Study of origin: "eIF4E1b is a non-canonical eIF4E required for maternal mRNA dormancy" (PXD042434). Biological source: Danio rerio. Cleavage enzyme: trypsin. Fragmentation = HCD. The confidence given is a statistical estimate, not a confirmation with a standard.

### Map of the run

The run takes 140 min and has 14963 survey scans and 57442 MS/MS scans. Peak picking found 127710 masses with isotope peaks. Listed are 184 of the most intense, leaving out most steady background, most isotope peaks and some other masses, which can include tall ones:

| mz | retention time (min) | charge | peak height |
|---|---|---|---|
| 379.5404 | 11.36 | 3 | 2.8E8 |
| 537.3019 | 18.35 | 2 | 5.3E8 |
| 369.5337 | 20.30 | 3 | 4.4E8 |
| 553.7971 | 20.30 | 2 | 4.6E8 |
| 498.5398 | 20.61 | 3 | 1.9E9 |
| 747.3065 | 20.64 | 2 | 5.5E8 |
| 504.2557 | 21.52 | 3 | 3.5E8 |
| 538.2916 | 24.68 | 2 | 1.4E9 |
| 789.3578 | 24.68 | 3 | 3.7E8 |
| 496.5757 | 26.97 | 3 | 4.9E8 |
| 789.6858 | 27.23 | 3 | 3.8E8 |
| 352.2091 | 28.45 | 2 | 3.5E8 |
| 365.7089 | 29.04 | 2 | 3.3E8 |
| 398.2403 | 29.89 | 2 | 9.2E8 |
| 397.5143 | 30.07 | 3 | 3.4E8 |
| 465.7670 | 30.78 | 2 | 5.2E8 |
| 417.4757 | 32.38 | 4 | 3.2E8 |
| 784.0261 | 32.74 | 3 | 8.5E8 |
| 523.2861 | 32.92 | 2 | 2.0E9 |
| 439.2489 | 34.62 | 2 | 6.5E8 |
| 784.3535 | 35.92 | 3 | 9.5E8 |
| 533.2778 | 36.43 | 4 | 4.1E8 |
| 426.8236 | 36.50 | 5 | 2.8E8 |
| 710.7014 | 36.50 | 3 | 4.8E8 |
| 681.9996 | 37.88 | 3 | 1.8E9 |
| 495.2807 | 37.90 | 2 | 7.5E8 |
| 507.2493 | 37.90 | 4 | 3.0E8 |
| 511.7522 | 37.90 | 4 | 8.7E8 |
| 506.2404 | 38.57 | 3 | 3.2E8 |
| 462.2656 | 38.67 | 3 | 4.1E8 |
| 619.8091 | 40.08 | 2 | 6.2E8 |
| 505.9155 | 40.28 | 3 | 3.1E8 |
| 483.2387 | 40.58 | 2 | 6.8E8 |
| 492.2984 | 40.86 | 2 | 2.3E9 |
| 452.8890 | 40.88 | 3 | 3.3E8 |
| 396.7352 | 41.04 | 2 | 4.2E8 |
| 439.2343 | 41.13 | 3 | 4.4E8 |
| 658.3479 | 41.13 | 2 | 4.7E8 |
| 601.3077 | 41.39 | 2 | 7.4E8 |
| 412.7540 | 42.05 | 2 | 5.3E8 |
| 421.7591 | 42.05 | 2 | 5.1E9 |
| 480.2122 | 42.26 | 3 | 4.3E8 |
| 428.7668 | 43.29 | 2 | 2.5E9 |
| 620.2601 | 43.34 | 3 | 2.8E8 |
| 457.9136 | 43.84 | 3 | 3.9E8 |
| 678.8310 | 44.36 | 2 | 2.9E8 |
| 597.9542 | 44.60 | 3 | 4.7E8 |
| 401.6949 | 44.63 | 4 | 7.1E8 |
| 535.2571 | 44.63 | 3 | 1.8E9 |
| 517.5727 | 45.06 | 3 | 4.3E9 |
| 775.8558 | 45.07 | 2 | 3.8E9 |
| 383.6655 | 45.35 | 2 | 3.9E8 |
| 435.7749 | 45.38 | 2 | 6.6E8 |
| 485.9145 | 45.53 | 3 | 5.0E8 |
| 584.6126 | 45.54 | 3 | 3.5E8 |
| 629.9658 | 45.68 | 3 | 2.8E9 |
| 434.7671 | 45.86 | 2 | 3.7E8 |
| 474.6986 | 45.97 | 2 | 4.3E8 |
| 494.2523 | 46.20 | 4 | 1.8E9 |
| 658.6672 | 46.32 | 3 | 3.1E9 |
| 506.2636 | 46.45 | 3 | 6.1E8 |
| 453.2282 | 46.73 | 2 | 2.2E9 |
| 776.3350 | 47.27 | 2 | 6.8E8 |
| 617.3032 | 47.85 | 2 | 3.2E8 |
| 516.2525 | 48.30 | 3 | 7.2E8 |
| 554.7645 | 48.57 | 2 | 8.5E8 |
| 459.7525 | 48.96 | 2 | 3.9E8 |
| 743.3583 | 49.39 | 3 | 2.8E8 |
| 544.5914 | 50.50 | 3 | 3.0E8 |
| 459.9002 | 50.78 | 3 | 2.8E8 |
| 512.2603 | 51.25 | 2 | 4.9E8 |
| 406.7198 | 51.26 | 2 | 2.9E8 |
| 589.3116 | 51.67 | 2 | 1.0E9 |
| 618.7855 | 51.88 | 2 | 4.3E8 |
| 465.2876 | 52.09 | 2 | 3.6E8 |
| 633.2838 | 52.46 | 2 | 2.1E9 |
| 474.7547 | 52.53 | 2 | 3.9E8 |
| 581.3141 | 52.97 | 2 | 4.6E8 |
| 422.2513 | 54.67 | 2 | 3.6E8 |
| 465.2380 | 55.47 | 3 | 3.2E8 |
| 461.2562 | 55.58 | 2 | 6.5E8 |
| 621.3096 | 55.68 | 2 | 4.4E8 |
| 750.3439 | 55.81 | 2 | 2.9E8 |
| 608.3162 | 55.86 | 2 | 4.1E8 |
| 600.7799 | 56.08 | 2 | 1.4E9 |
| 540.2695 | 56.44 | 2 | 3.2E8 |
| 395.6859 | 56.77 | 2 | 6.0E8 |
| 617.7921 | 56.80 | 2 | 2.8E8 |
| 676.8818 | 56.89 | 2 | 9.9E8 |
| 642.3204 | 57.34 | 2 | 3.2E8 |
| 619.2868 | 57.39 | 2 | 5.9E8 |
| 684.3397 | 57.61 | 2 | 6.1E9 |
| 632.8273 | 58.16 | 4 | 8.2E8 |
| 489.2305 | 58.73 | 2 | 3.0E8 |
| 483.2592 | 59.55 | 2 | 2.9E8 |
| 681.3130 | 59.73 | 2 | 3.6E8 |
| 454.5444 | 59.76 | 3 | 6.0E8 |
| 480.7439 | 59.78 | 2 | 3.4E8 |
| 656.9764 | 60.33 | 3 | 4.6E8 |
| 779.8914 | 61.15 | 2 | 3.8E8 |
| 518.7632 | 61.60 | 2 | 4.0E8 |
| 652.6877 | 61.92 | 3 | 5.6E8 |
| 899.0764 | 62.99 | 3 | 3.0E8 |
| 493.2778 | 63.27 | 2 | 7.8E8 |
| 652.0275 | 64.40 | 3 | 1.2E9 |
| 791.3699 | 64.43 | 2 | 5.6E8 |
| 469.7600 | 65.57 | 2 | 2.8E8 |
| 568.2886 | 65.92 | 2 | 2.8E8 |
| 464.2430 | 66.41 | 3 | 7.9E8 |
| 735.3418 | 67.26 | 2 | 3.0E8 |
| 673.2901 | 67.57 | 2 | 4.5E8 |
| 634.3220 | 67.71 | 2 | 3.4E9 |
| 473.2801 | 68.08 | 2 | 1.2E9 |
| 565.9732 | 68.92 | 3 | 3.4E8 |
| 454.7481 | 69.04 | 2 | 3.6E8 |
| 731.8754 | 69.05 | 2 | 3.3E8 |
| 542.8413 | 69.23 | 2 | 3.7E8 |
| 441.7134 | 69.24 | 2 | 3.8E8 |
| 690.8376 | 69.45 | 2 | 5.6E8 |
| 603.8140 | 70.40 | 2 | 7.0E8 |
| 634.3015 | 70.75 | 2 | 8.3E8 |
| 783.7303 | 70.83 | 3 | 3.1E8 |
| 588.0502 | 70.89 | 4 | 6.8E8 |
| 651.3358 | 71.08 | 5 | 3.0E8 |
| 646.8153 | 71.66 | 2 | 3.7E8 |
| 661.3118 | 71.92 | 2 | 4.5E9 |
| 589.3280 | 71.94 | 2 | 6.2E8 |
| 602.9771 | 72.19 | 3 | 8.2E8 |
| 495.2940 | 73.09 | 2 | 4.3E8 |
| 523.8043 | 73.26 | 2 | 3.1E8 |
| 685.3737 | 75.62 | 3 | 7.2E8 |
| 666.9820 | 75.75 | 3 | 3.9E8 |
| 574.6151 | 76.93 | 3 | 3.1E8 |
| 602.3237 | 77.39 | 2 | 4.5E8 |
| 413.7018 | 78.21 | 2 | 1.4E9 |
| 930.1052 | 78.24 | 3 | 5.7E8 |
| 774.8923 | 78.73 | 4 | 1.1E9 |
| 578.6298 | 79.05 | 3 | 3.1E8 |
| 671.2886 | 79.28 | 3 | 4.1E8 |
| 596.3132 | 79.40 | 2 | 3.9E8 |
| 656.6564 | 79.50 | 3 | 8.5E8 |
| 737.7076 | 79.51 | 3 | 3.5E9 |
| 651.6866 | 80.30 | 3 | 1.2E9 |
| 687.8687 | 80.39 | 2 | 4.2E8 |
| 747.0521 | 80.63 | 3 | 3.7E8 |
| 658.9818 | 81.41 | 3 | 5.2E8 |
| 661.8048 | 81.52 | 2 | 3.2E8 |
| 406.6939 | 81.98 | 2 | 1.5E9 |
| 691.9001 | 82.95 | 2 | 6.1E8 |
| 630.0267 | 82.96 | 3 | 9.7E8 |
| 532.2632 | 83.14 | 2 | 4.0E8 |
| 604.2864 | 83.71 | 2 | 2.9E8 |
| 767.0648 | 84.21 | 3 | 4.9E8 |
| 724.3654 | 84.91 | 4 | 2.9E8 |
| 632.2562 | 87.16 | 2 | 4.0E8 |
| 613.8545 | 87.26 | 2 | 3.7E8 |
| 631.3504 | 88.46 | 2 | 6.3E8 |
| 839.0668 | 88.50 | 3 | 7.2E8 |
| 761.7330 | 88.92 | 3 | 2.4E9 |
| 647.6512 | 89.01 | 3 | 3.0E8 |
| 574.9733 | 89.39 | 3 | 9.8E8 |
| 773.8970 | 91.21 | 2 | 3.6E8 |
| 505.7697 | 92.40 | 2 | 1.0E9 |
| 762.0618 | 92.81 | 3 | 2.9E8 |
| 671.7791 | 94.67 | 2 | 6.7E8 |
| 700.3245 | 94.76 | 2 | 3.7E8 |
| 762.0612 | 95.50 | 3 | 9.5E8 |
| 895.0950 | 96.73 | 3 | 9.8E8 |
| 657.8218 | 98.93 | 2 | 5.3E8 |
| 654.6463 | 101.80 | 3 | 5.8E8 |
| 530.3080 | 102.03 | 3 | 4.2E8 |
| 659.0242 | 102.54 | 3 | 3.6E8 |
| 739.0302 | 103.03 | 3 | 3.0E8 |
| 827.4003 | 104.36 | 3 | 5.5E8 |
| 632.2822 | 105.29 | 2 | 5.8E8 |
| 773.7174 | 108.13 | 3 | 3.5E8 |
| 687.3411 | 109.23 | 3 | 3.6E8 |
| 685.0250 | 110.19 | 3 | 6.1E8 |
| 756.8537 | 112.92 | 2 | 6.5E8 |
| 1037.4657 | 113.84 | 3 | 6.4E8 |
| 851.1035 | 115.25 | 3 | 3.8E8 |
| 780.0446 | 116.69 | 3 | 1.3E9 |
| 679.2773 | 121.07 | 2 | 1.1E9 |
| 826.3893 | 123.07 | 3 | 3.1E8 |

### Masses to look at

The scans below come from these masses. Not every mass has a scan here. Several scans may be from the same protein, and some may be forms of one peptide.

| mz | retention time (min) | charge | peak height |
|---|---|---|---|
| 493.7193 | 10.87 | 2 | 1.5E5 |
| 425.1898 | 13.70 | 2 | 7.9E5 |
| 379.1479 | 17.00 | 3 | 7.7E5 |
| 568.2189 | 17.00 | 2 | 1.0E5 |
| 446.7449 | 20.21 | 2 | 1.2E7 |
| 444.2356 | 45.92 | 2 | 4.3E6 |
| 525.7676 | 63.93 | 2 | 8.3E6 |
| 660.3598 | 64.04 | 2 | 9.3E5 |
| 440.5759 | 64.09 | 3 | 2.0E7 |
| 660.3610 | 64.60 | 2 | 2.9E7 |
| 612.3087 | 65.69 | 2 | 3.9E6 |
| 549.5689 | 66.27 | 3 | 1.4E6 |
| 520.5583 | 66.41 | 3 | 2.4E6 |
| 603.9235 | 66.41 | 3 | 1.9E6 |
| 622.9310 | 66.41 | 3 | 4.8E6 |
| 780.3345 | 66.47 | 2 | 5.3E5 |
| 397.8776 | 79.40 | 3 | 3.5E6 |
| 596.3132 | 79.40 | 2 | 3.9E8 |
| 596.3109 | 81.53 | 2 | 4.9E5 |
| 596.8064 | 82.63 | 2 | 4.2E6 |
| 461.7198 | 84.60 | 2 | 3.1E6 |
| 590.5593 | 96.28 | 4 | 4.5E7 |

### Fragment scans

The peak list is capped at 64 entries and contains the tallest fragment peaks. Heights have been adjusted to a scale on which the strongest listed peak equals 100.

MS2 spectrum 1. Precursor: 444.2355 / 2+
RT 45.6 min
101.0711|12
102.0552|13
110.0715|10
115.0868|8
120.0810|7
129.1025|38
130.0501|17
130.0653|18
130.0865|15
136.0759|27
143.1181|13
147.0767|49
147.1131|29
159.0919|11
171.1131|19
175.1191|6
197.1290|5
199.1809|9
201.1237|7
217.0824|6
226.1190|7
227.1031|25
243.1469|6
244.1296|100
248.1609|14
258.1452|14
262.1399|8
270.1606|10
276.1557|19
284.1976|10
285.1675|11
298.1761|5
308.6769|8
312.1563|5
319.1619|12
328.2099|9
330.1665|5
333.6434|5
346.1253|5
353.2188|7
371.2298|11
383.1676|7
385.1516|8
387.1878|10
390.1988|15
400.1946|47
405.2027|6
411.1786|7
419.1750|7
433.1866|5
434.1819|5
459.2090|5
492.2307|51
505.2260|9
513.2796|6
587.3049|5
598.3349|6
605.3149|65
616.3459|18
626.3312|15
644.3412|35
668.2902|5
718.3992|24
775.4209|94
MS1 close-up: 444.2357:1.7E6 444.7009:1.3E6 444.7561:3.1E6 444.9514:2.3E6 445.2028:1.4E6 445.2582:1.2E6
Fragment assignments: 244.1296 y2, 147.0767 y1, 644.3412 b5, 227.1031 y2-17, 616.3459 a5, 130.0501 y1-17, 626.3312 b5-18, 102.0552 Imm-E, 101.0711 Imm-Q, 159.0919 Imm-W, 371.2298 b3, 353.2188 b3-18, 226.1190 y2-18, 330.1665 internal-LES, 312.1563 internal-LES-18
Suggested sequence: KLESWPQ
Est. probability: 0.85

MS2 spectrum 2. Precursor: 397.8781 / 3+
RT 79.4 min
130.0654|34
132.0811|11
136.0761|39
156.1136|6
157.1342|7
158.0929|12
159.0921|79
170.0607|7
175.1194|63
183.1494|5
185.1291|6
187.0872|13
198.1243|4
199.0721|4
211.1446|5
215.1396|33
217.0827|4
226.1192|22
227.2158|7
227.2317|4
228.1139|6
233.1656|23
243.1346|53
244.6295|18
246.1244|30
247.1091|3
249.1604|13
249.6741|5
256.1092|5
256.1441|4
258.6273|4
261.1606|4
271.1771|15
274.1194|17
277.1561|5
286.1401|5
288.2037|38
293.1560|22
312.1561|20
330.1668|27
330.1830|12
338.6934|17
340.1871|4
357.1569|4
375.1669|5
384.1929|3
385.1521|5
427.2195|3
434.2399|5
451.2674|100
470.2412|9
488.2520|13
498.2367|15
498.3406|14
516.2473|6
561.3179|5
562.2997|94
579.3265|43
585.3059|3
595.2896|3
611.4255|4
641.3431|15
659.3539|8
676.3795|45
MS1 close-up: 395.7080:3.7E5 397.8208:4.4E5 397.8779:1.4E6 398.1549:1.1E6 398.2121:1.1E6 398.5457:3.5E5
Fragment assignments: 451.2674 y3, 562.2997 y4-17, 159.0921 Imm-W, 175.1194 y1, 243.1346 b2, 676.3795 y5, 579.3265 y4, 136.0761 Imm-Y, 288.2037 y2, 215.1396 a2, 246.1244 internal-SW-28, 330.1668 b3, 226.1192 internal-PQ, 312.1561 b3-18, 274.1194 internal-SW, 338.6934 y5^2+, 498.2367 b4-18, 271.1771 y2-17, 249.1604 internal-YL-28, 488.2520 a4, 330.1830 y5-17^2+, 158.0929 y1-17, 659.3539 y5-17, 516.2473 b4, 256.1092 internal-SW-18, 277.1561 internal-YL, 561.3179 y4-18, 434.2399 y3-17, 198.1243 internal-PQ-28, 217.0827 internal-ES, 199.0721 internal-ES-18, 595.2896 b5-18
Suggested sequence: LESWPQYLR
Est. probability: 0.99

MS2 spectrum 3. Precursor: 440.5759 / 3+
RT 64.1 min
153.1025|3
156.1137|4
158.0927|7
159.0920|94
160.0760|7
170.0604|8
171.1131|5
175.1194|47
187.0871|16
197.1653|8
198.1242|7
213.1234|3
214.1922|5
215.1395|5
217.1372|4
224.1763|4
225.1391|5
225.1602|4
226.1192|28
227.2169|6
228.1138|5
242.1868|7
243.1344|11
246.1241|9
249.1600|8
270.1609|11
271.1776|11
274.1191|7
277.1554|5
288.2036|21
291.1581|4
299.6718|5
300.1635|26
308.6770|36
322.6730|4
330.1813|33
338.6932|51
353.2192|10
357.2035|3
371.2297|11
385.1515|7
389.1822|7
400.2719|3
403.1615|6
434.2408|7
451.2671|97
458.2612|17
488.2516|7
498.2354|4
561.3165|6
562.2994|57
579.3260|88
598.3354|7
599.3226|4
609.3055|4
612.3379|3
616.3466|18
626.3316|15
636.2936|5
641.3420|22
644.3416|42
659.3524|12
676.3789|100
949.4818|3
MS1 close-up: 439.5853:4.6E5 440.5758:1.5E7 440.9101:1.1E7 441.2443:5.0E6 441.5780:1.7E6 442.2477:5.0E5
Compared with scan 2, this peptide measures about 128.09 Da heavier. Recurring here: that scan's y1, y2, y3, y4, y5 and y5^2+. Moved by the same mass: scan 2's b2 to 371.2297 (b3 here), b3 to 458.2612 (b4 here), b4 to 644.3416 (b5 here).
Fragment assignments: 676.3789 y5, 451.2671 y3, 159.0920 Imm-W, 579.3260 y4, 562.2994 y4-17, 338.6932 y5^2+, 175.1194 y1, 644.3416 b5, 330.1813 y5-17^2+, 226.1192 internal-PQ, 288.2036 y2, 616.3466 a5, 458.2612 b4, 626.3316 b5-18, 659.3524 y5-17, 371.2297 b3, 271.1776 y2-17, 243.1344 internal-LE, 353.2192 b3-18, 246.1241 internal-SW-28, 249.1600 internal-YL-28, 274.1191 internal-SW, 389.1822 internal-PQY, 158.0927 y1-17, 434.2408 y3-17, 242.1868 b2, 385.1515 internal-ESW-18, 198.1242 internal-PQ-28, 561.3165 y4-18, 403.1615 internal-ESW, 277.1554 internal-YL, 214.1922 a2, 215.1395 internal-LE-28, 225.1602 b2-17, 224.1763 b2-18, 322.6730 b5^2+, 949.4818 y7
Suggested sequence: KLESWPQYLR
Est. probability: 0.99

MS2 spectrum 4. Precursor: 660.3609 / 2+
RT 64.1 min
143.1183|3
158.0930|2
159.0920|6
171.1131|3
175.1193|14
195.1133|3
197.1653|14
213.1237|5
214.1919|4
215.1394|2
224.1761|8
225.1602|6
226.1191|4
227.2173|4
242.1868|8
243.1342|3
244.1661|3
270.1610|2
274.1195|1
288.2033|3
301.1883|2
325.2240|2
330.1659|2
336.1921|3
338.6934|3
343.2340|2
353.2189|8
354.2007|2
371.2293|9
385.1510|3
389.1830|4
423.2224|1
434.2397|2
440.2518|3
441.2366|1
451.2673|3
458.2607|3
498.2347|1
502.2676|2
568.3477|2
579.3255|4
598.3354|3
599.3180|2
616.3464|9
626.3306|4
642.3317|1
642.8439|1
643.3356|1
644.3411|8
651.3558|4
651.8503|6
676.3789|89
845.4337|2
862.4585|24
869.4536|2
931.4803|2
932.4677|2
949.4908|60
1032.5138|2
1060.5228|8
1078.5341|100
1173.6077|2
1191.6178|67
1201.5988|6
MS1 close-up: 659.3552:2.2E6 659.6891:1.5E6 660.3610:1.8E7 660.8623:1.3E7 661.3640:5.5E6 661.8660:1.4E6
Same neutral mass as scan 3, at another charge and at about the same time. Shared peaks include scan 3's b5, y1, y2, y3, y4, y5, y5^2+ and y7.
Fragment assignments: 1078.5341 y8, 676.3789 y5, 1191.6178 y9, 949.4908 y7, 862.4585 y6, 175.1193 y1, 371.2293 b3, 616.3464 a5, 242.1868 b2, 644.3411 b5, 353.2189 b3-18, 1060.5228 y8-18, 224.1761 b2-18, 159.0920 Imm-W, 225.1602 b2-17, 651.8503 prec-17^2+, 214.1919 a2, 626.3306 b5-18, 579.3255 y4, 651.3558 prec-18^2+, 226.1191 internal-PQ, 389.1830 internal-PQY, 451.2673 y3, 288.2033 y2, 243.1342 internal-LE, 440.2518 b4-18, 338.6934 y5^2+, 458.2607 b4, 354.2007 b3-17, 931.4803 y7-18, 502.2676 internal-PQYL, 1173.6077 y9-18, 434.2397 y3-17, 215.1394 internal-LE-28, 845.4337 y6-17, 869.4536 b7, 932.4677 y7-17, 330.1659 internal-LES, 343.2340 a3, 1032.5138 b8, 158.0930 y1-17, 423.2224 y6-17^2+, 441.2366 b4-17, 274.1195 internal-SW
Suggested sequence: KLESWPQYLR
Est. probability: 0.99

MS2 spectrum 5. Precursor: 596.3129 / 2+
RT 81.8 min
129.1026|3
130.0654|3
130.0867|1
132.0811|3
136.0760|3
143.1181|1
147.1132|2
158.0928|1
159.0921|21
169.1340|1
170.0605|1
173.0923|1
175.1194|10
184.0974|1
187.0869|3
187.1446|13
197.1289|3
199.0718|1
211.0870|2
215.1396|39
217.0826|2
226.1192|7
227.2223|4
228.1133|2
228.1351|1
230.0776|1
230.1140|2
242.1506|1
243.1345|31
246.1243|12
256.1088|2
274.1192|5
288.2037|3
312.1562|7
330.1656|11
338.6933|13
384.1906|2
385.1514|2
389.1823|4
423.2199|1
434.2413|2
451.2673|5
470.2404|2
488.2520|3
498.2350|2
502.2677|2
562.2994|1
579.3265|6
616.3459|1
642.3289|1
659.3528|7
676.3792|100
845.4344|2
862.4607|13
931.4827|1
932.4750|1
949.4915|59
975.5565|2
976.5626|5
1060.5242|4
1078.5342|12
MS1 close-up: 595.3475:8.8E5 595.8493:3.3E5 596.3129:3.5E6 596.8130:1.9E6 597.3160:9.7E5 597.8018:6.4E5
Same neutral mass as scan 2, at another charge, but 2 min later. Recurring here: scan 2's b2, b3, y1, y2, y3, y4, y5 and y5^2+.
Fragment assignments: 676.3792 y5, 949.4915 y7, 215.1396 a2, 243.1345 b2, 159.0921 Imm-W, 338.6933 y5^2+, 862.4607 y6, 246.1243 internal-SW-28, 1078.5342 y8, 330.1656 b3, 175.1194 y1, 312.1562 b3-18, 659.3528 y5-17, 226.1192 internal-PQ, 579.3265 y4, 451.2673 y3, 274.1192 internal-SW, 389.1823 internal-PQY, 1060.5242 y8-18, 136.0760 Imm-Y, 288.2037 y2, 498.2350 b4-18, 434.2413 y3-17, 217.0826 internal-ES, 256.1088 internal-SW-18, 502.2677 internal-PQYL, 845.4344 y6-17, 199.0718 internal-ES-18, 423.2199 y6-17^2+, 931.4827 y7-18, 562.2994 y4-17, 158.0928 y1-17
Suggested sequence: LESWPQYLR
Est. probability: 0.99

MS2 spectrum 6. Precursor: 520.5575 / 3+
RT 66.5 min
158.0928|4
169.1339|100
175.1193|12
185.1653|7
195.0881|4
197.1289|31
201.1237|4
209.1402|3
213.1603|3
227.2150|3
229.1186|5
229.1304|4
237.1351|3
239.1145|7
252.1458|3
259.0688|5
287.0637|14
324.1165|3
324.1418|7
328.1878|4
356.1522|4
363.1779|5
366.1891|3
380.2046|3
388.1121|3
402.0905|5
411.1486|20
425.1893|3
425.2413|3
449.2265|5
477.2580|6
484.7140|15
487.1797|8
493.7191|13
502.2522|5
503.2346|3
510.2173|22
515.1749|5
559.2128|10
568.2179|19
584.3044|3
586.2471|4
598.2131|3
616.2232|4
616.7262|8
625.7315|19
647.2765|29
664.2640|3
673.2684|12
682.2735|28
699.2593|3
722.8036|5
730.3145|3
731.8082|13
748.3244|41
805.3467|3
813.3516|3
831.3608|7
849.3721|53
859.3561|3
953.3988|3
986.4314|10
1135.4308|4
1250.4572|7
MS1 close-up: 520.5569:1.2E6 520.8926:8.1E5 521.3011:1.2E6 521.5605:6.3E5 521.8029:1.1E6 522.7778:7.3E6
Fragment assignments: 169.1339 a2, 849.3721 y7, 748.3244 y6, 197.1289 b2, 647.2765 y5, 682.2735 y11^2+, 510.2173 y4, 411.1486 y3, 625.7315 y10^2+, 568.2179 y9^2+, 484.7140 y8-18^2+, 287.0637 internal-C[+45.9877]H, 493.7191 y8^2+, 731.8082 y12^2+, 673.2684 y11-18^2+, 175.1193 y1, 559.2128 y9-18^2+, 986.4314 y8, 616.7262 y10-18^2+, 324.1418 y5^2+, 1250.4572 y10, 831.3608 y7-18, 185.1653 internal-VL-28, 239.1145 internal-HT, 722.8036 y12-18^2+, 229.1186 internal-LD, 259.0688 internal-C[+45.9877]H-28, 402.0905 internal-DC[+45.9877]H, 515.1749 internal-LDC[+45.9877]H, 1135.4308 y9, 158.0928 y1-17, 328.1878 internal-VLD, 356.1522 b6^2+, 201.1237 internal-LD-28, 425.2413 b4, 730.3145 y6-18, 237.1351 internal-HV, 425.1893 y7^2+, 213.1603 internal-VL, 388.1121 internal-C[+45.9877]HT, 209.1402 internal-HV-28, 324.1165 y2
Suggested sequence: PVLDC[+45.9877]HTTHVSC[+45.9877]R
Est. probability: 0.90

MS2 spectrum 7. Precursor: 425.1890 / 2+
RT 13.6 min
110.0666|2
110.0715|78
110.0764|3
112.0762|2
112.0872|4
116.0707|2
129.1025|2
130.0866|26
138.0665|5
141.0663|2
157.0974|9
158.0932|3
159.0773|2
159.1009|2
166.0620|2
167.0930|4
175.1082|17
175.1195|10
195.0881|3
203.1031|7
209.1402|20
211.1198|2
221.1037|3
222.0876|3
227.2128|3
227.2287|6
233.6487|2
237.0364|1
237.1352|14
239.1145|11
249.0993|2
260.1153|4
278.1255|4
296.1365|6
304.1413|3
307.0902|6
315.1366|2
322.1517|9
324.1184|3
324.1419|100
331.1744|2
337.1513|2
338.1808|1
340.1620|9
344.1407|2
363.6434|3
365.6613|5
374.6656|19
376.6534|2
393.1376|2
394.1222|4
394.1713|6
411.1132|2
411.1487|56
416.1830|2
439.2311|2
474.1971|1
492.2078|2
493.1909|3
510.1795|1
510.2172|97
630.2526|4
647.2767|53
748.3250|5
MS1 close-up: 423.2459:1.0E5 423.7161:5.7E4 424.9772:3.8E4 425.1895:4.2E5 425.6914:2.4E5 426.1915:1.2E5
Relative to scan 6, this peptide measures about 710.29 Da lighter. Shared peaks include that scan's y1, y2, y3, y4, y5, y5^2+ and y6.
Fragment assignments: 324.1419 y5^2+, 510.2172 y4, 110.0715 Imm-H, 411.1487 y3, 647.2767 y5, 209.1402 internal-HV-28, 374.6656 y6^2+, 175.1082 a2, 237.1352 internal-HV, 239.1145 internal-TH, 175.1195 y1, 322.1517 b3-18, 340.1620 b3, 203.1031 b2, 307.0902 y2-17, 365.6613 y6-18^2+, 748.3250 y6, 394.1222 y3-17, 112.0872 Imm-R-17, 630.2526 y5-17, 324.1184 y2, 158.0932 y1-17, 221.1037 internal-TH-18, 493.1909 y4-17, 492.2078 y4-18, 315.1366 y5-18^2+, 393.1376 y3-18, 211.1198 internal-TH-28, 416.1830 prec-18^2+, 439.2311 b4, 338.1808 internal-THV, 237.0364 internal-SC[+45.9877]
Suggested sequence: TTHVSC[+45.9877]R
Est. probability: 0.90

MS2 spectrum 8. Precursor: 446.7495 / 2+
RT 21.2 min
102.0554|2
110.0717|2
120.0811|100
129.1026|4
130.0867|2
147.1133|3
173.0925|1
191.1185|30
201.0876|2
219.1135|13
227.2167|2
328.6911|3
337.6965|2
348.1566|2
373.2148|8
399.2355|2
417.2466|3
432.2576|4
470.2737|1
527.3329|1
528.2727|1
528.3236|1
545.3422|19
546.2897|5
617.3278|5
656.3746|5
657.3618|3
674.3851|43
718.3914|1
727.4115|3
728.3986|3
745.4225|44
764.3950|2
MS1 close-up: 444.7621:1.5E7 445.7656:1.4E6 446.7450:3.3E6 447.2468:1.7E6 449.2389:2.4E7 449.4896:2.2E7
Fragment assignments: 120.0811 Imm-F, 745.4225 y6, 674.3851 y5, 191.1185 a2, 545.3422 y4, 219.1135 b2, 373.2148 y6^2+, 656.3746 y5-18, 129.1026 y1-18, 432.2576 y3, 657.3618 y5-17, 728.3986 y6-17, 727.4115 y6-18, 328.6911 y5-18^2+, 147.1133 y1, 130.0867 y1-17, 102.0554 Imm-E, 348.1566 b3, 337.6965 y5^2+, 201.0876 internal-AE, 399.2355 internal-ELR, 173.0925 internal-AE-28, 470.2737 internal-AELR, 527.3329 y4-18
Suggested sequence: FAELREK
Est. probability: 0.85

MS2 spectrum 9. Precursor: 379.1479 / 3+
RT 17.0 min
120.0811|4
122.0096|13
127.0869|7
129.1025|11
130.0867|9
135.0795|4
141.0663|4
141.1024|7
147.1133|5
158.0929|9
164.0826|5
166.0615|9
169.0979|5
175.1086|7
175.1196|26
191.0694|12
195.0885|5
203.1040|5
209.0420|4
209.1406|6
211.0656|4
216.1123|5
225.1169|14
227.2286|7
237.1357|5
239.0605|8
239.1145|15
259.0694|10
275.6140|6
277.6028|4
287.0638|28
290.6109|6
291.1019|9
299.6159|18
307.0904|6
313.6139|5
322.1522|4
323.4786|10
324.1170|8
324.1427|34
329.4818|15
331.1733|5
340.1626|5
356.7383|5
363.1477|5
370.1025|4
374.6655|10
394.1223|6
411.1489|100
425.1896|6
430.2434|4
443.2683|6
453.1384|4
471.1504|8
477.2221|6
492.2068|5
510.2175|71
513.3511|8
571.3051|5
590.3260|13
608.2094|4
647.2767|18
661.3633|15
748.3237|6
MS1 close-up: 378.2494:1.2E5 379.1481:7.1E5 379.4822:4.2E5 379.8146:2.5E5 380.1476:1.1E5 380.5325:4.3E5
Against scan 7, this peptide measures about 286.06 Da heavier. The peaks in common include that scan's y1, y2, y3, y4, y5, y5^2+, y6 and y6^2+.
Fragment assignments: 411.1489 y3, 510.2175 y4, 324.1427 y5^2+, 287.0638 b2, 175.1196 y1, 647.2767 y5, 239.1145 internal-HT, 329.4818 y8^3+, 122.0096 a1, 374.6655 y6^2+, 259.0694 a2, 158.0929 y1-17, 471.1504 b4-18, 324.1170 y2, 175.1086 internal-TT-28, 307.0904 y2-17, 425.1896 y7^2+, 748.3237 y6, 209.1406 internal-HV-28, 394.1223 y3-17, 477.2221 internal-HTTH, 237.1357 internal-HV, 340.1626 internal-HTT, 203.1040 internal-TT, 363.1477 b6^2+, 313.6139 b5^2+, 492.2068 y4-18, 322.1522 internal-HTT-18, 608.2094 b5-18, 370.1025 b3-18
Suggested sequence: C[+45.9877]HTTHVSC[+45.9877]R
Est. probability: 0.90

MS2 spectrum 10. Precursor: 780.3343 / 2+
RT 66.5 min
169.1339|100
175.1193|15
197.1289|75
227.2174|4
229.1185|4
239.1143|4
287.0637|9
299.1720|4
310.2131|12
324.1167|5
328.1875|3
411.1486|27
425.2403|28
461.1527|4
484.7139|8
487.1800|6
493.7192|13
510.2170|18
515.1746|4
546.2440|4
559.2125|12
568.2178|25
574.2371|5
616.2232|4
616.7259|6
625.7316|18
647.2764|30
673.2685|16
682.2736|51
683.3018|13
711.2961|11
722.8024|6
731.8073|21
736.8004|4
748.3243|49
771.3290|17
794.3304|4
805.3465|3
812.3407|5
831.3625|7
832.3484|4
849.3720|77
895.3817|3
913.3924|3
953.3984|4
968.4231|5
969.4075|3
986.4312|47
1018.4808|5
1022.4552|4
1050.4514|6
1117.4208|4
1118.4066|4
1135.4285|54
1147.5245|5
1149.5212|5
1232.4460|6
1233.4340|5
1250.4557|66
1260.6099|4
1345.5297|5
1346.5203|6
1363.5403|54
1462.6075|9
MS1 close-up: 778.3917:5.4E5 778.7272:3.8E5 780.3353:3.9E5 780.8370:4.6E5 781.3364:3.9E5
The same neutral mass as scan 6, in a different charge state and at about the same time. Shared peaks include scan 6's y8, y8^2+, y9, y9^2+, y10, y10^2+, y11^2+ and y12^2+.
Fragment assignments: 169.1339 a2, 849.3720 y7, 197.1289 b2, 1250.4557 y10, 1135.4285 y9, 1363.5403 y11, 682.2736 y11^2+, 748.3243 y6, 986.4312 y8, 647.2764 y5, 425.2403 b4, 411.1486 y3, 568.2178 y9^2+, 731.8073 y12^2+, 510.2170 y4, 625.7316 y10^2+, 771.3290 prec-18^2+, 673.2685 y11-18^2+, 175.1193 y1, 493.7192 y8^2+, 683.3018 a6, 559.2125 y9-18^2+, 310.2131 b3, 711.2961 b6, 287.0637 internal-C[+45.9877]H, 1462.6075 y12, 484.7139 y8-18^2+, 831.3625 y7-18, 722.8024 y12-18^2+, 1050.4514 b9, 616.7259 y10-18^2+, 1232.4460 y10-18, 1346.5203 y11-17, 1345.5297 y11-18, 968.4231 y8-18, 1233.4340 y10-17, 1149.5212 b10, 574.2371 b5, 324.1167 y2, 812.3407 b7, 794.3304 b7-18, 1117.4208 y9-18, 229.1185 internal-LD, 515.1746 internal-LDC[+45.9877]H, 239.1143 internal-HT, 1022.4552 a9, 832.3484 y7-17, 1118.4066 y9-17, 546.2440 a5, 913.3924 b8, 328.1875 internal-VLD, 969.4075 y8-17, 895.3817 b8-18
Suggested sequence: PVLDC[+45.9877]HTTHVSC[+45.9877]R
Est. probability: 0.90

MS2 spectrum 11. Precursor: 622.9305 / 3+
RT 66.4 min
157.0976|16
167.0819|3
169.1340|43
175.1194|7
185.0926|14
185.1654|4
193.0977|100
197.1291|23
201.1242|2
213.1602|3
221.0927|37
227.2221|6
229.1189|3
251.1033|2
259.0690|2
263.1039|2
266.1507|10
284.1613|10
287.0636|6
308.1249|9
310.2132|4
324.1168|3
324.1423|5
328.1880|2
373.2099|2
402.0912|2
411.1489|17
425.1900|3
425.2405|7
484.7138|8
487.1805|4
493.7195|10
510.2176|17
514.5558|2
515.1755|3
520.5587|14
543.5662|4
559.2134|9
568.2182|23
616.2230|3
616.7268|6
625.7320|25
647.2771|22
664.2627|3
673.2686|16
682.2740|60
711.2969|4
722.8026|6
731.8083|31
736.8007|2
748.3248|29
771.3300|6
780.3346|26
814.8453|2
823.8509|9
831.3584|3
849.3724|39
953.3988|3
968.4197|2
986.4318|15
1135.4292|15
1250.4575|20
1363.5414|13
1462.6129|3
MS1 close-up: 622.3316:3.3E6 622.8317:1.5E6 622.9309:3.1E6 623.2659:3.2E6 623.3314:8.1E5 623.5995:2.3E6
Against scan 10, the neutral mass is about 307.12 Da heavier. Recurring here: scan 10's y9, y9^2+, y10, y10^2+, y11, y11^2+, y12 and y12^2+.
Fragment assignments: 193.0977 a2, 682.2740 y11^2+, 169.1340 internal-PV-28, 849.3724 y7, 221.0927 b2, 731.8083 y12^2+, 748.3248 y6, 780.3346 y13^2+, 625.7320 y10^2+, 197.1291 internal-PV, 568.2182 y9^2+, 647.2771 y5, 1250.4575 y10, 510.2176 y4, 411.1489 y3, 157.0976 internal-SP-28, 673.2686 y11-18^2+, 1135.4292 y9, 986.4318 y8, 520.5587 y13^3+, 185.0926 internal-SP, 1363.5414 y11, 284.1613 internal-SPV, 493.7195 y8^2+, 266.1507 internal-SPV-18, 823.8509 y14^2+, 308.1249 b3, 559.2134 y9-18^2+, 484.7138 y8-18^2+, 175.1194 y1, 425.2405 internal-PVLD, 287.0636 internal-C[+45.9877]H, 616.7268 y10-18^2+, 722.8026 y12-18^2+, 771.3300 y13-18^2+, 324.1423 y5^2+, 310.2132 internal-PVL, 185.1654 internal-VL-28, 711.2969 internal-PVLDC[+45.9877]H, 167.0819 internal-SP-18, 213.1602 internal-VL, 1462.6129 y12, 831.3584 y7-18, 515.1755 internal-LDC[+45.9877]H, 425.1900 y7^2+, 324.1168 y2, 229.1189 internal-LD, 251.1033 internal-YS, 402.0912 internal-DC[+45.9877]H, 814.8453 y14-18^2+, 968.4197 y8-18, 328.1880 internal-VLD, 259.0690 internal-C[+45.9877]H-28, 201.1242 internal-LD-28
Suggested sequence: GYSPVLDC[+45.9877]HTTHVSC[+45.9877]R
Est. probability: 0.90

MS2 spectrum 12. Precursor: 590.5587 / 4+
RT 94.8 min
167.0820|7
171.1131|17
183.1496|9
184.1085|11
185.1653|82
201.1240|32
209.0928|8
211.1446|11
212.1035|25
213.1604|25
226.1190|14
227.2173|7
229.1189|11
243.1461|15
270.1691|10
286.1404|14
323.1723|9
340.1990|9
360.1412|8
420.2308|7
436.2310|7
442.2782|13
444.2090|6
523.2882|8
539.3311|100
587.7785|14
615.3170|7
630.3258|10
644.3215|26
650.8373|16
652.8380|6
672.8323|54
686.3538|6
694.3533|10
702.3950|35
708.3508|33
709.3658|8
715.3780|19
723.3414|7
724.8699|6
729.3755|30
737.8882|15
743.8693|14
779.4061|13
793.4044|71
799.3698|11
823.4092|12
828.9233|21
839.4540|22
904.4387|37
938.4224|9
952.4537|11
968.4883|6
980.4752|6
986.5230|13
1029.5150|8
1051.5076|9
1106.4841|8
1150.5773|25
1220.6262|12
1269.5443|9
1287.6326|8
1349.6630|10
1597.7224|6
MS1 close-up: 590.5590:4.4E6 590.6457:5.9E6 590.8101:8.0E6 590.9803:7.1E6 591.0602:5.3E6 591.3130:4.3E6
Fragment assignments: 539.3311 y5, 185.1653 a2, 904.4387 y15^2+, 702.3950 y6, 213.1604 b2, 839.4540 y7, 442.2782 y4, 986.5230 y8, 1220.6262 y10, 799.3698 y13^2+, 270.1691 y5^2+, 1349.6630 y11, 340.1990 internal-PNK, 360.1412 internal-PLC[+45.9877], 420.2308 y7^2+, 724.8699 y12^2+, 968.4883 y16^2+, 1597.7224 y13
Suggested sequence: LVPNKPLC[+45.9877]VESFFHYPPLGR
Est. probability: 0.90
Likely co-fragmented peptide: DLENWFQTK, 2+, precursor 590.79. Ions: 229.1189 b2, 523.2882 y4, 709.3658 y5, 823.4092 y6, 952.4537 y7

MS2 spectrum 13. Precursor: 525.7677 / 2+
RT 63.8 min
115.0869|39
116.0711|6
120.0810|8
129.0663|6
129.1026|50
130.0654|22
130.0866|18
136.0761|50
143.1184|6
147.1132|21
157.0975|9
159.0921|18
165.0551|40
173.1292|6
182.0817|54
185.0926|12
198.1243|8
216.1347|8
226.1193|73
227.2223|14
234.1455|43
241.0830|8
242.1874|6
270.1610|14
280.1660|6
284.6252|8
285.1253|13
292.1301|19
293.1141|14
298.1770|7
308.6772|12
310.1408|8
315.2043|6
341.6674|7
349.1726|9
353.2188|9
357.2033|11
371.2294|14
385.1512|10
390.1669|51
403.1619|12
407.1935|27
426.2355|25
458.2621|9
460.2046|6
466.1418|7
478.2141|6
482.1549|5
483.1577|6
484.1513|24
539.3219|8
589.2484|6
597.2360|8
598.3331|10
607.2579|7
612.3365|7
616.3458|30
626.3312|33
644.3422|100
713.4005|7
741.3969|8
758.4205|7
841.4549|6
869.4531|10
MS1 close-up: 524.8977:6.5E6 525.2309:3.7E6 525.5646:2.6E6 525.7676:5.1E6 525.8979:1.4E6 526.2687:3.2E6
Compared with scan 1, the neutral mass is about 163.06 Da heavier. The peaks in common include scan 1's b3 and b5. Shifted by that mass: scan 1's y1 to 310.1408 (y2 here), y2 to 407.1935 (y3 here).
Fragment assignments: 644.3422 b5, 182.0817 y1, 390.1669 y3-17, 136.0761 Imm-Y, 626.3312 b5-18, 616.3458 a5, 407.1935 y3, 292.1301 y2-18, 159.0921 Imm-W, 371.2294 b3, 293.1141 y2-17, 403.1619 internal-ESW, 869.4531 b7, 385.1512 internal-ESW-18, 353.2188 b3-18, 458.2621 b4, 310.1408 y2, 741.3969 b6, 713.4005 a6, 242.1874 b2, 841.4549 a7
Suggested sequence: KLESWPQY
Est. probability: 0.99

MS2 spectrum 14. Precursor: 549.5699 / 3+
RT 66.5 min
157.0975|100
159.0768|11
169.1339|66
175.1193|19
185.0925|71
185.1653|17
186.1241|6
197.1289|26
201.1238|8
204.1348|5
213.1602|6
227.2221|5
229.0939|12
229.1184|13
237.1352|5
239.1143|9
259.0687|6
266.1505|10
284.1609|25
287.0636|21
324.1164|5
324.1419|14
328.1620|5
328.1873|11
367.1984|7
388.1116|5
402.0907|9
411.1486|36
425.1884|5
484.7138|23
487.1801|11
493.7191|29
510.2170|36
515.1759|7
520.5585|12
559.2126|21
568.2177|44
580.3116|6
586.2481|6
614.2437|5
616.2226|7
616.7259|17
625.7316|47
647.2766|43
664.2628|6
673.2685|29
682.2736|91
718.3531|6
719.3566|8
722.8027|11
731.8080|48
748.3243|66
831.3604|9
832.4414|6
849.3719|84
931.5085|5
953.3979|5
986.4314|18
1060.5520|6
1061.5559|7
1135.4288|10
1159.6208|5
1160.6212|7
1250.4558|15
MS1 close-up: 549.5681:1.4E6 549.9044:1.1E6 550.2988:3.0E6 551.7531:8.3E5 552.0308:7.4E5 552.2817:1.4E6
Against scan 10, this peptide measures about 87.03 Da heavier. Shared peaks include scan 10's y8, y8^2+, y9, y9^2+, y10, y10^2+, y11^2+ and y12^2+. Moved by the same mass: scan 10's b2 to 284.1609 (b3 here).
Fragment assignments: 157.0975 a2, 682.2736 y11^2+, 849.3719 y7, 185.0925 b2, 169.1339 internal-PV-28, 748.3243 y6, 731.8080 y12^2+, 625.7316 y10^2+, 568.2177 y9^2+, 647.2766 y5, 510.2170 y4, 411.1486 y3, 493.7191 y8^2+, 673.2685 y11-18^2+, 197.1289 internal-PV, 284.1609 b3, 484.7138 y8-18^2+, 559.2126 y9-18^2+, 287.0636 internal-C[+45.9877]H, 175.1193 y1, 986.4314 y8, 616.7259 y10-18^2+, 185.1653 internal-VL-28, 1250.4558 y10, 324.1419 y5^2+, 229.1184 internal-LD, 520.5585 y13^3+, 722.8027 y12-18^2+, 328.1873 internal-VLD, 266.1505 b3-18, 1135.4288 y9, 402.0907 internal-DC[+45.9877]H, 239.1143 internal-HT, 831.3604 y7-18, 201.1238 internal-LD-28, 515.1759 internal-LDC[+45.9877]H, 213.1602 internal-VL, 259.0687 internal-C[+45.9877]H-28, 324.1164 y2, 425.1884 y7^2+, 388.1116 internal-C[+45.9877]HT, 237.1352 internal-HV
Suggested sequence: SPVLDC[+45.9877]HTTHVSC[+45.9877]R
Est. probability: 0.90

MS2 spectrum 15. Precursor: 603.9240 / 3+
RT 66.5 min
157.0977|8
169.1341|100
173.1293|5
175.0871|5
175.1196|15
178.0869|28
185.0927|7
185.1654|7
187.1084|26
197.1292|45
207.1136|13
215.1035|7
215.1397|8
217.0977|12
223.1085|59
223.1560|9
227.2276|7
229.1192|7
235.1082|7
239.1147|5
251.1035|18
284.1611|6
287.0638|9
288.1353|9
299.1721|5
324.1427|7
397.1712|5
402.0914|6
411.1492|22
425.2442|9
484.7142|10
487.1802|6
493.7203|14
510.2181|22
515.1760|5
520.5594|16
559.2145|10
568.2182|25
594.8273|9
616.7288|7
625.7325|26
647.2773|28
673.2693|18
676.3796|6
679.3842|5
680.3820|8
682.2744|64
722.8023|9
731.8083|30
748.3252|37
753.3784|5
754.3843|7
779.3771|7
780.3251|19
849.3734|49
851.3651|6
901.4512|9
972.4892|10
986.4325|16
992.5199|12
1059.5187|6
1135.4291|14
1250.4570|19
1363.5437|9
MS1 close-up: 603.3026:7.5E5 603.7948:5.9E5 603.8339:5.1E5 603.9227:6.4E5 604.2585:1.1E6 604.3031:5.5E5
Compared with scan 11, the neutral mass is about 57.02 Da lighter. The two peak together, so the shorter may have broken off the longer in the ion source. The peaks in common include scan 11's y9, y9^2+, y10, y10^2+, y11, y11^2+, y12^2+ and y13^3+. Shifted by that mass: scan 11's b3 to 251.1035 (b2 here).
Fragment assignments: 169.1341 internal-PV-28, 682.2744 y11^2+, 223.1085 a2, 849.3734 y7, 197.1292 internal-PV, 748.3252 y6, 731.8083 y12^2+, 647.2773 y5, 187.1084 internal-VS, 625.7325 y10^2+, 568.2182 y9^2+, 411.1492 y3, 510.2181 y4, 1250.4570 y10, 673.2693 y11-18^2+, 251.1035 b2, 986.4325 y8, 520.5594 y13^3+, 175.1196 y1, 493.7203 y8^2+, 1135.4291 y9, 484.7142 y8-18^2+, 559.2145 y9-18^2+, 722.8023 y12-18^2+, 1363.5437 y11, 425.2442 internal-PVLD, 287.0638 internal-C[+45.9877]H, 157.0977 internal-SP-28, 616.7288 y10-18^2+, 185.0927 internal-SP, 229.1192 internal-LD, 324.1427 y5^2+, 402.0914 internal-DC[+45.9877]H, 284.1611 internal-SPV, 515.1760 internal-LDC[+45.9877]H, 239.1147 internal-HT
Suggested sequence: YSPVLDC[+45.9877]HTTHVSC[+45.9877]R
Est. probability: 0.90

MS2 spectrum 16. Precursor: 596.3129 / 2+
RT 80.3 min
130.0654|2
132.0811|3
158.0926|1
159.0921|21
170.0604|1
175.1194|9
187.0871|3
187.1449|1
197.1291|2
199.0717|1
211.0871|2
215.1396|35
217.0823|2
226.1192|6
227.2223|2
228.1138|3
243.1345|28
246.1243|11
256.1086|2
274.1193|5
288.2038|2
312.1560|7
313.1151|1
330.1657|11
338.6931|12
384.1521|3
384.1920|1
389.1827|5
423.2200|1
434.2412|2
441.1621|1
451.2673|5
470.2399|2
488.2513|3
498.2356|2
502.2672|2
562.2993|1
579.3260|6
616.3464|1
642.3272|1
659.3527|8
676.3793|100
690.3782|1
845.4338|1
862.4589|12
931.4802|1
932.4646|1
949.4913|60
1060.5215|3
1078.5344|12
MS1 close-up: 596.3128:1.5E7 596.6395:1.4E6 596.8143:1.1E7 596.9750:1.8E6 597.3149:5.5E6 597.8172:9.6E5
The same precursor as scan 5, but 2 min earlier. The peaks in common include scan 5's y2, y3, y4, y5, y5^2+, y6, y7 and y8.
Fragment assignments: 676.3793 y5, 949.4913 y7, 215.1396 a2, 243.1345 b2, 159.0921 Imm-W, 862.4589 y6, 338.6931 y5^2+, 1078.5344 y8, 330.1657 b3, 246.1243 internal-SW-28, 175.1194 y1, 659.3527 y5-17, 312.1560 b3-18, 226.1192 internal-PQ, 579.3260 y4, 274.1193 internal-SW, 389.1827 internal-PQY, 451.2673 y3, 1060.5215 y8-18, 288.2038 y2, 434.2412 y3-17, 502.2672 internal-PQYL, 498.2356 b4-18, 256.1086 internal-SW-18, 217.0823 internal-ES, 931.4802 y7-18, 199.0717 internal-ES-18, 845.4338 y6-17, 932.4646 y7-17, 423.2200 y6-17^2+, 562.2993 y4-17, 158.0926 y1-17
Suggested sequence: LESWPQYLR
Est. probability: 0.99

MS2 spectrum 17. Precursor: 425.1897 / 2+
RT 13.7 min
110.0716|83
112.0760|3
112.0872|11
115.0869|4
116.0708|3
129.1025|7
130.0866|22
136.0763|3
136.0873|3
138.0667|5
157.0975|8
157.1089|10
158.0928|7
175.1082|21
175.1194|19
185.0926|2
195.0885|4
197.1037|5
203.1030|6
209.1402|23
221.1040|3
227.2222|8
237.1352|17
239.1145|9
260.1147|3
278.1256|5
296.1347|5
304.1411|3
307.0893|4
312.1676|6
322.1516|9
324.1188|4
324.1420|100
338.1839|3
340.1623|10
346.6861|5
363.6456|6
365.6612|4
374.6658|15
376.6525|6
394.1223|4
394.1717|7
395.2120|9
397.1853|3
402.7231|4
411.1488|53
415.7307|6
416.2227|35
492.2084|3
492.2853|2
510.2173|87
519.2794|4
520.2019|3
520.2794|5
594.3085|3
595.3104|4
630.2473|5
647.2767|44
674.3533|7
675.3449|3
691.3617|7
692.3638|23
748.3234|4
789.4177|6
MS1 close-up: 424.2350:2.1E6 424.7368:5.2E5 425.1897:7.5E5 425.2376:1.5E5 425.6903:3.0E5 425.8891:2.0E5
Same precursor as scan 7 and at about the same time. The peaks in common include that scan's y1, y2, y3, y4, y5, y5^2+, y6 and y6^2+.
Fragment assignments: 324.1420 y5^2+, 510.2173 y4, 110.0716 Imm-H, 411.1488 y3, 647.2767 y5, 209.1402 internal-HV-28, 175.1082 a2, 175.1194 y1, 237.1352 internal-HV, 374.6658 y6^2+, 112.0872 Imm-R-17, 340.1623 b3, 157.1089 y1-18, 239.1145 internal-TH, 322.1516 b3-18, 158.0928 y1-17, 312.1676 a3, 203.1030 b2, 630.2473 y5-17, 307.0893 y2-17, 748.3234 y6, 324.1188 y2, 394.1223 y3-17, 365.6612 y6-18^2+, 221.1040 internal-TH-18, 338.1839 internal-THV, 492.2084 y4-18, 185.0926 b2-18
Suggested sequence: TTHVSC[+45.9877]R
Est. probability: 0.90

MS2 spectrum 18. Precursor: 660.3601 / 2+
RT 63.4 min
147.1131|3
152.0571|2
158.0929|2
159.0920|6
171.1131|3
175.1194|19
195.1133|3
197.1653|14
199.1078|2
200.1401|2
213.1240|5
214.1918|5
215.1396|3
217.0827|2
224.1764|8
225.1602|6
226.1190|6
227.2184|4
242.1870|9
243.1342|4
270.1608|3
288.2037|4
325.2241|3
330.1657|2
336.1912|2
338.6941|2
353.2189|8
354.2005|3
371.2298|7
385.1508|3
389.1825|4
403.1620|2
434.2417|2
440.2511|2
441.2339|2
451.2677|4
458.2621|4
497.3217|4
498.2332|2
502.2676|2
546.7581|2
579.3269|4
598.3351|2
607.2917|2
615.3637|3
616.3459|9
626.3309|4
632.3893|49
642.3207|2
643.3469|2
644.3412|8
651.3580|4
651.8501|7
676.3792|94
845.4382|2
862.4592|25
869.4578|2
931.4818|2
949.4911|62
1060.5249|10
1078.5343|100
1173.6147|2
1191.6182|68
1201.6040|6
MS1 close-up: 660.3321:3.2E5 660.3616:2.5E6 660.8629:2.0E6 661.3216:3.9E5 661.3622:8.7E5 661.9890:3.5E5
Same neutral mass as scan 3, at another charge. Shared peaks include that scan's b5, y1, y2, y3, y4, y5, y5^2+ and y7.
Fragment assignments: 1078.5343 y8, 676.3792 y5, 1191.6182 y9, 949.4911 y7, 862.4592 y6, 175.1194 y1, 1060.5249 y8-18, 616.3459 a5, 242.1870 b2, 644.3412 b5, 353.2189 b3-18, 224.1764 b2-18, 371.2298 b3, 651.8501 prec-17^2+, 159.0920 Imm-W, 225.1602 b2-17, 226.1190 internal-PQ, 214.1918 a2, 243.1342 internal-LE, 288.2037 y2, 579.3269 y4, 458.2621 b4, 451.2677 y3, 651.3580 prec-18^2+, 626.3309 b5-18, 389.1825 internal-PQY, 215.1396 internal-LE-28, 385.1508 internal-ESW-18, 354.2005 b3-17, 330.1657 internal-LES, 845.4382 y6-17, 440.2511 b4-18, 1173.6147 y9-18, 434.2417 y3-17, 158.0929 y1-17, 338.6941 y5^2+, 441.2339 b4-17, 403.1620 internal-ESW, 931.4818 y7-18, 217.0827 internal-ES, 869.4578 b7, 502.2676 internal-PQYL
Suggested sequence: KLESWPQYLR
Est. probability: 0.99

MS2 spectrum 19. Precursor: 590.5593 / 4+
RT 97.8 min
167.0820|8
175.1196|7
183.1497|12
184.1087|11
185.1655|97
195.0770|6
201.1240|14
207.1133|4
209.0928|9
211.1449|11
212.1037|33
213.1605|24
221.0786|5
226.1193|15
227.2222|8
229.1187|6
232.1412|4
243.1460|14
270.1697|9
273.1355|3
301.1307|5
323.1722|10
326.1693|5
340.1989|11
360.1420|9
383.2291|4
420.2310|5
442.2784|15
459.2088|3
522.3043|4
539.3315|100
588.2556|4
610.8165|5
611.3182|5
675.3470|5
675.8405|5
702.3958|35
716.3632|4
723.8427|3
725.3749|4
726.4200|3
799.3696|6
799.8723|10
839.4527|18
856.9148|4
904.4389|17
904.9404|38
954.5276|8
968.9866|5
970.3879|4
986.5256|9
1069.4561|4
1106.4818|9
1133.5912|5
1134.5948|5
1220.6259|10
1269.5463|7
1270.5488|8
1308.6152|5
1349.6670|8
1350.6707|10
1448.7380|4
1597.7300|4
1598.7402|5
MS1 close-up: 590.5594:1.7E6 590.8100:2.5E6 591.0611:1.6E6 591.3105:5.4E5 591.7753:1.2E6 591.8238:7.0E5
Same precursor as scan 12, but 3 min later. The peaks in common include that scan's y7, y7^2+, y8, y10, y11, y13, y13^2+ and y15^2+.
Fragment assignments: 539.3315 y5, 185.1655 a2, 702.3958 y6, 212.1037 internal-PN, 213.1605 b2, 839.4527 y7, 904.4389 y15^2+, 442.2784 y4, 243.1460 internal-NK, 201.1240 internal-VE-28, 183.1497 internal-PL-28, 184.1087 internal-PN-28, 211.1449 internal-PL, 340.1989 internal-PNK, 1350.6707 y11 M+1, 799.8723 y13^2+ M+1, 1220.6259 y10, 986.5256 y8, 360.1420 internal-PLC[+45.9877], 270.1697 y5^2+, 1349.6670 y11, 175.1196 y1, 799.3696 y13^2+, 229.1187 internal-VE, 1598.7402 y13 M+1, 420.2310 y7^2+, 301.1307 internal-HY, 611.3182 y10^2+ M+1, 1134.5948 y9 M+1, 1133.5912 y9, 610.8165 y10^2+, 1448.7380 y12, 588.2556 internal-PLC[+45.9877]VE, 1597.7300 y13, 522.3043 y5-17, 232.1412 y2, 716.3632 y18^3+, 273.1355 internal-HY-28, 459.2088 internal-PLC[+45.9877]V
Suggested sequence: LVPNKPLC[+45.9877]VESFFHYPPLGR
Est. probability: 0.90

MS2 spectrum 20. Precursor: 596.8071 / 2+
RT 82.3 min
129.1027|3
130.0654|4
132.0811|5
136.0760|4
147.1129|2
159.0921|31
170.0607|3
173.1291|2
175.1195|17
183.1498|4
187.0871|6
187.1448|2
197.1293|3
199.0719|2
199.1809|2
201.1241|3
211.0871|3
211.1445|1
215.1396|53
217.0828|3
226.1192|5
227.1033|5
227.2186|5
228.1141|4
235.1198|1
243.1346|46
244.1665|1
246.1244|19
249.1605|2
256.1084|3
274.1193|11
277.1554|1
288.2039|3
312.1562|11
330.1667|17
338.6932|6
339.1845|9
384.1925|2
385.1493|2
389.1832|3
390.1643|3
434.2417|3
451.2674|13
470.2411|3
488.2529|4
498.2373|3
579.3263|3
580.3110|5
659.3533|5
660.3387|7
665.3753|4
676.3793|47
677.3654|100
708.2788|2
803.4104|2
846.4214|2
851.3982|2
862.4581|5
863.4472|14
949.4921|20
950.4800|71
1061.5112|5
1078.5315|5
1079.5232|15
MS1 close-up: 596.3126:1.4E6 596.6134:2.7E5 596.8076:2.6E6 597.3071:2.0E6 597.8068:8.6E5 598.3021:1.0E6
Against scan 2, the neutral mass is about 0.99 Da heavier. Shared peaks include that scan's b2, b3, y1, y2 and y3. Shifted by that mass, divided by the ion's charge: that scan's y4 to 580.3110, y5 to 677.3654, y5^2+ to 339.1845.
Fragment assignments: 677.3654 y5, 950.4800 y7, 215.1396 a2, 243.1346 b2, 159.0921 Imm-W, 246.1244 internal-SW-28, 330.1667 b3, 175.1195 y1, 1079.5232 y8, 863.4472 y6, 451.2674 y3, 274.1193 internal-SW, 312.1562 b3-18, 339.1845 y5^2+, 660.3387 y5-17, 580.3110 y4, 1061.5112 y8-18, 227.1033 internal-PQ[+0.9840], 136.0760 Imm-Y, 498.2373 b4-18, 390.1643 internal-PQ[+0.9840]Y, 288.2039 y2, 434.2417 y3-17, 217.0828 internal-ES, 256.1084 internal-SW-18, 199.0719 internal-ES-18, 846.4214 y6-17, 249.1605 internal-YL-28, 277.1554 internal-YL
Suggested sequence: LESWPQ[+0.9840]YLR
Est. probability: 0.98

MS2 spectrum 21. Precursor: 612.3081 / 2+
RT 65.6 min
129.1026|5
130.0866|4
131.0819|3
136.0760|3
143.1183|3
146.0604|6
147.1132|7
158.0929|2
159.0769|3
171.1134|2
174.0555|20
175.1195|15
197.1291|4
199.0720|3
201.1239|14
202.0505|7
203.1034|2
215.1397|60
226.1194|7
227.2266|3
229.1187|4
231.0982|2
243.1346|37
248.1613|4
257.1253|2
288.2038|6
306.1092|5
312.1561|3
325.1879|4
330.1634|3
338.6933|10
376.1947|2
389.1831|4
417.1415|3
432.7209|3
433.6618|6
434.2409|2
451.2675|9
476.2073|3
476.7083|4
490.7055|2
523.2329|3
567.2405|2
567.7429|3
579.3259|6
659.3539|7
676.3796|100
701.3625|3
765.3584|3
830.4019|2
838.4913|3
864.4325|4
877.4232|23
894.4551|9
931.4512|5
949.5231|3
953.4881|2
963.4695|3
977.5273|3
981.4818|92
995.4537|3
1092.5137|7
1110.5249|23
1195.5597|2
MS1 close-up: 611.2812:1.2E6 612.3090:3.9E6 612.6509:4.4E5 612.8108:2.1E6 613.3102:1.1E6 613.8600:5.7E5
Against scan 2, the neutral mass is about 31.99 Da heavier. Shared peaks include scan 2's b2, b3, y1, y2, y3, y4, y5 and y5^2+.
Fragment assignments: 676.3796 y5, 981.4818 y7, 215.1397 a2, 243.1346 b2, 1110.5249 y8, 877.4232 y6-17, 175.1195 y1, 338.6933 y5^2+, 894.4551 y6, 451.2675 y3, 1092.5137 y8-18, 226.1194 internal-PQ, 659.3539 y5-17, 579.3259 y4, 288.2038 y2, 306.1092 internal-SW[+31.9898], 389.1831 internal-PQY, 330.1634 b3, 312.1561 b3-18, 136.0760 Imm-Y, 963.4695 y7-18, 434.2409 y3-17, 158.0929 y1-17
Suggested sequence: LESW[+31.9898]PQYLR
Est. probability: 0.90

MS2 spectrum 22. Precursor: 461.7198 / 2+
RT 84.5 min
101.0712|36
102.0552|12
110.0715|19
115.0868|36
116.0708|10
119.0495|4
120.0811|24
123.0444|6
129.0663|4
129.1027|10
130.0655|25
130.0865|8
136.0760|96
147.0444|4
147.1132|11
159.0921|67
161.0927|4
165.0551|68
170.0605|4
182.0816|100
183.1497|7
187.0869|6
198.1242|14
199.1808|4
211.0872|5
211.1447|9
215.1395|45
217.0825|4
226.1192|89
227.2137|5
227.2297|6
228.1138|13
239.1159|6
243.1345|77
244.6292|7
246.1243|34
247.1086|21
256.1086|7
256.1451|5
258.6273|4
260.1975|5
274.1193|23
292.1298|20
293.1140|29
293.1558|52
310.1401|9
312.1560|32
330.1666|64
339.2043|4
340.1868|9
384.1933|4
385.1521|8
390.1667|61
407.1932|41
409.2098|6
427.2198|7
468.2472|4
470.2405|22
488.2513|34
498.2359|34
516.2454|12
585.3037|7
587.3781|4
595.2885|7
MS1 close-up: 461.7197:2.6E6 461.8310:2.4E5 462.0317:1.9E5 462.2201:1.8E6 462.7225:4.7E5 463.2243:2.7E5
Against scan 13, this peptide measures about 128.10 Da lighter. The peaks in common include scan 13's y1, y2 and y3. Moved by the same mass: that scan's b3 to 243.1345 (b2 here), b4 to 330.1666 (b3 here), b5 to 516.2454 (b4 here).
Fragment assignments: 182.0816 y1, 136.0760 Imm-Y, 226.1192 internal-PQ, 243.1345 b2, 159.0921 Imm-W, 330.1666 b3, 390.1667 y3-17, 215.1395 a2, 407.1932 y3, 101.0712 Imm-Q, 488.2513 a4, 498.2359 b4-18, 246.1243 internal-SW-28, 312.1560 b3-18, 293.1140 y2-17, 274.1193 internal-SW, 292.1298 y2-18, 198.1242 internal-PQ-28, 516.2454 b4, 102.0552 Imm-E, 310.1401 y2, 256.1086 internal-SW-18, 595.2885 b5-18, 217.0825 internal-ES
Suggested sequence: LESWPQY
Est. probability: 0.98

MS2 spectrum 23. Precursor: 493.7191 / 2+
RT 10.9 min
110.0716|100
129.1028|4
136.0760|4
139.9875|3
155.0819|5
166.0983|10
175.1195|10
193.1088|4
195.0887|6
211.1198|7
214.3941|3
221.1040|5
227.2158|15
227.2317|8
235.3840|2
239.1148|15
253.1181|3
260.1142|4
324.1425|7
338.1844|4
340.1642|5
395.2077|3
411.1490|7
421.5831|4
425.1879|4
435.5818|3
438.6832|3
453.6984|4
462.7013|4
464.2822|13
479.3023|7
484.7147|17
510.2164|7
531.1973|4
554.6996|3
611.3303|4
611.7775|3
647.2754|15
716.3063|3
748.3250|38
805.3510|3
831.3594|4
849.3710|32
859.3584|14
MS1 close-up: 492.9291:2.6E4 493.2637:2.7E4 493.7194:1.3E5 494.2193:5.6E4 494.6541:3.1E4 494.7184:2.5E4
Relative to scan 17, this peptide measures about 137.06 Da heavier. The peaks in common include scan 17's y1, y3, y4, y5, y5^2+ and y6. Shifted by that mass: scan 17's b2 to 340.1642 (b3 here).
Fragment assignments: 110.0716 Imm-H, 748.3250 y6, 849.3710 y7, 484.7147 prec-18^2+, 239.1148 b2, 647.2754 y5, 175.1195 y1, 510.2164 y4, 211.1198 a2, 411.1490 y3, 324.1425 y5^2+, 221.1040 b2-18, 340.1642 b3, 831.3594 y7-18, 338.1844 internal-THV, 425.1879 y7^2+
Suggested sequence: HTTHVSC[+45.9877]R
Est. probability: 0.90

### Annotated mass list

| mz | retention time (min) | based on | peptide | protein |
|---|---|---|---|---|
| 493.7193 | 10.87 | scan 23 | HTTHVSC[+45.9877]R | eef1a1l3 |
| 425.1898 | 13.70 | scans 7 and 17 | TTHVSC[+45.9877]R | eef1a1l3 |
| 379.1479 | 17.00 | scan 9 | C[+45.9877]HTTHVSC[+45.9877]R | eef1a1l3 |
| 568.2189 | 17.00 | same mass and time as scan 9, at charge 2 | C[+45.9877]HTTHVSC[+45.9877]R | eef1a1l3 |
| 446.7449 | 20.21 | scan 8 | FAELREK | eef1a1l3 |
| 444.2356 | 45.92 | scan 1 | KLESWPQ | eef1a1l3 |
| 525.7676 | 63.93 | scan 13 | KLESWPQY | eef1a1l3 |
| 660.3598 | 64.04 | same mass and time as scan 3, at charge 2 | KLESWPQYLR | eef1a1l3 |
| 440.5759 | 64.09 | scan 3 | KLESWPQYLR | eef1a1l3 |
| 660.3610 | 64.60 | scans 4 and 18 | KLESWPQYLR | eef1a1l3 |
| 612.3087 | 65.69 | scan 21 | LESW[+31.9898]PQYLR | eef1a1l3 |
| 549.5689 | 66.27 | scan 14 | SPVLDC[+45.9877]HTTHVSC[+45.9877]R | eef1a1l3 |
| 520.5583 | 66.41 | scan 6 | PVLDC[+45.9877]HTTHVSC[+45.9877]R | eef1a1l3 |
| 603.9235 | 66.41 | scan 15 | YSPVLDC[+45.9877]HTTHVSC[+45.9877]R | eef1a1l3 |
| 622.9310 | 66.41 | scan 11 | GYSPVLDC[+45.9877]HTTHVSC[+45.9877]R | eef1a1l3 |
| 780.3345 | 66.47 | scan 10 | PVLDC[+45.9877]HTTHVSC[+45.9877]R | eef1a1l3 |
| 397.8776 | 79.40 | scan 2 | LESWPQYLR | eef1a1l3 |
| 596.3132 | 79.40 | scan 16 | LESWPQYLR | eef1a1l3 |
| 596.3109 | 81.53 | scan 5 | LESWPQYLR | eef1a1l3 |
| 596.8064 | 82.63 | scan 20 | LESWPQ[+0.9840]YLR | eef1a1l3 |
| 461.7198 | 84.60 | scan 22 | LESWPQY | eef1a1l3 |
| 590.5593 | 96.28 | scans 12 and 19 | LVPNKPLC[+45.9877]VESFFHYPPLGR | eef1a1l3 |

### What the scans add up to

- Scans 1, 2, 3, 4, 5, 6, 7, 8, 9, 10, 11, 12, 13, 14, 15, 16, 17, 18, 19, 20, 21, 22 and 23: 14 peptides of Elongation factor 1-alpha (eef1a1l3, Q7ZWA1). These scans cover residues 381-403, 411-420 and 429-448 of its 483 residues.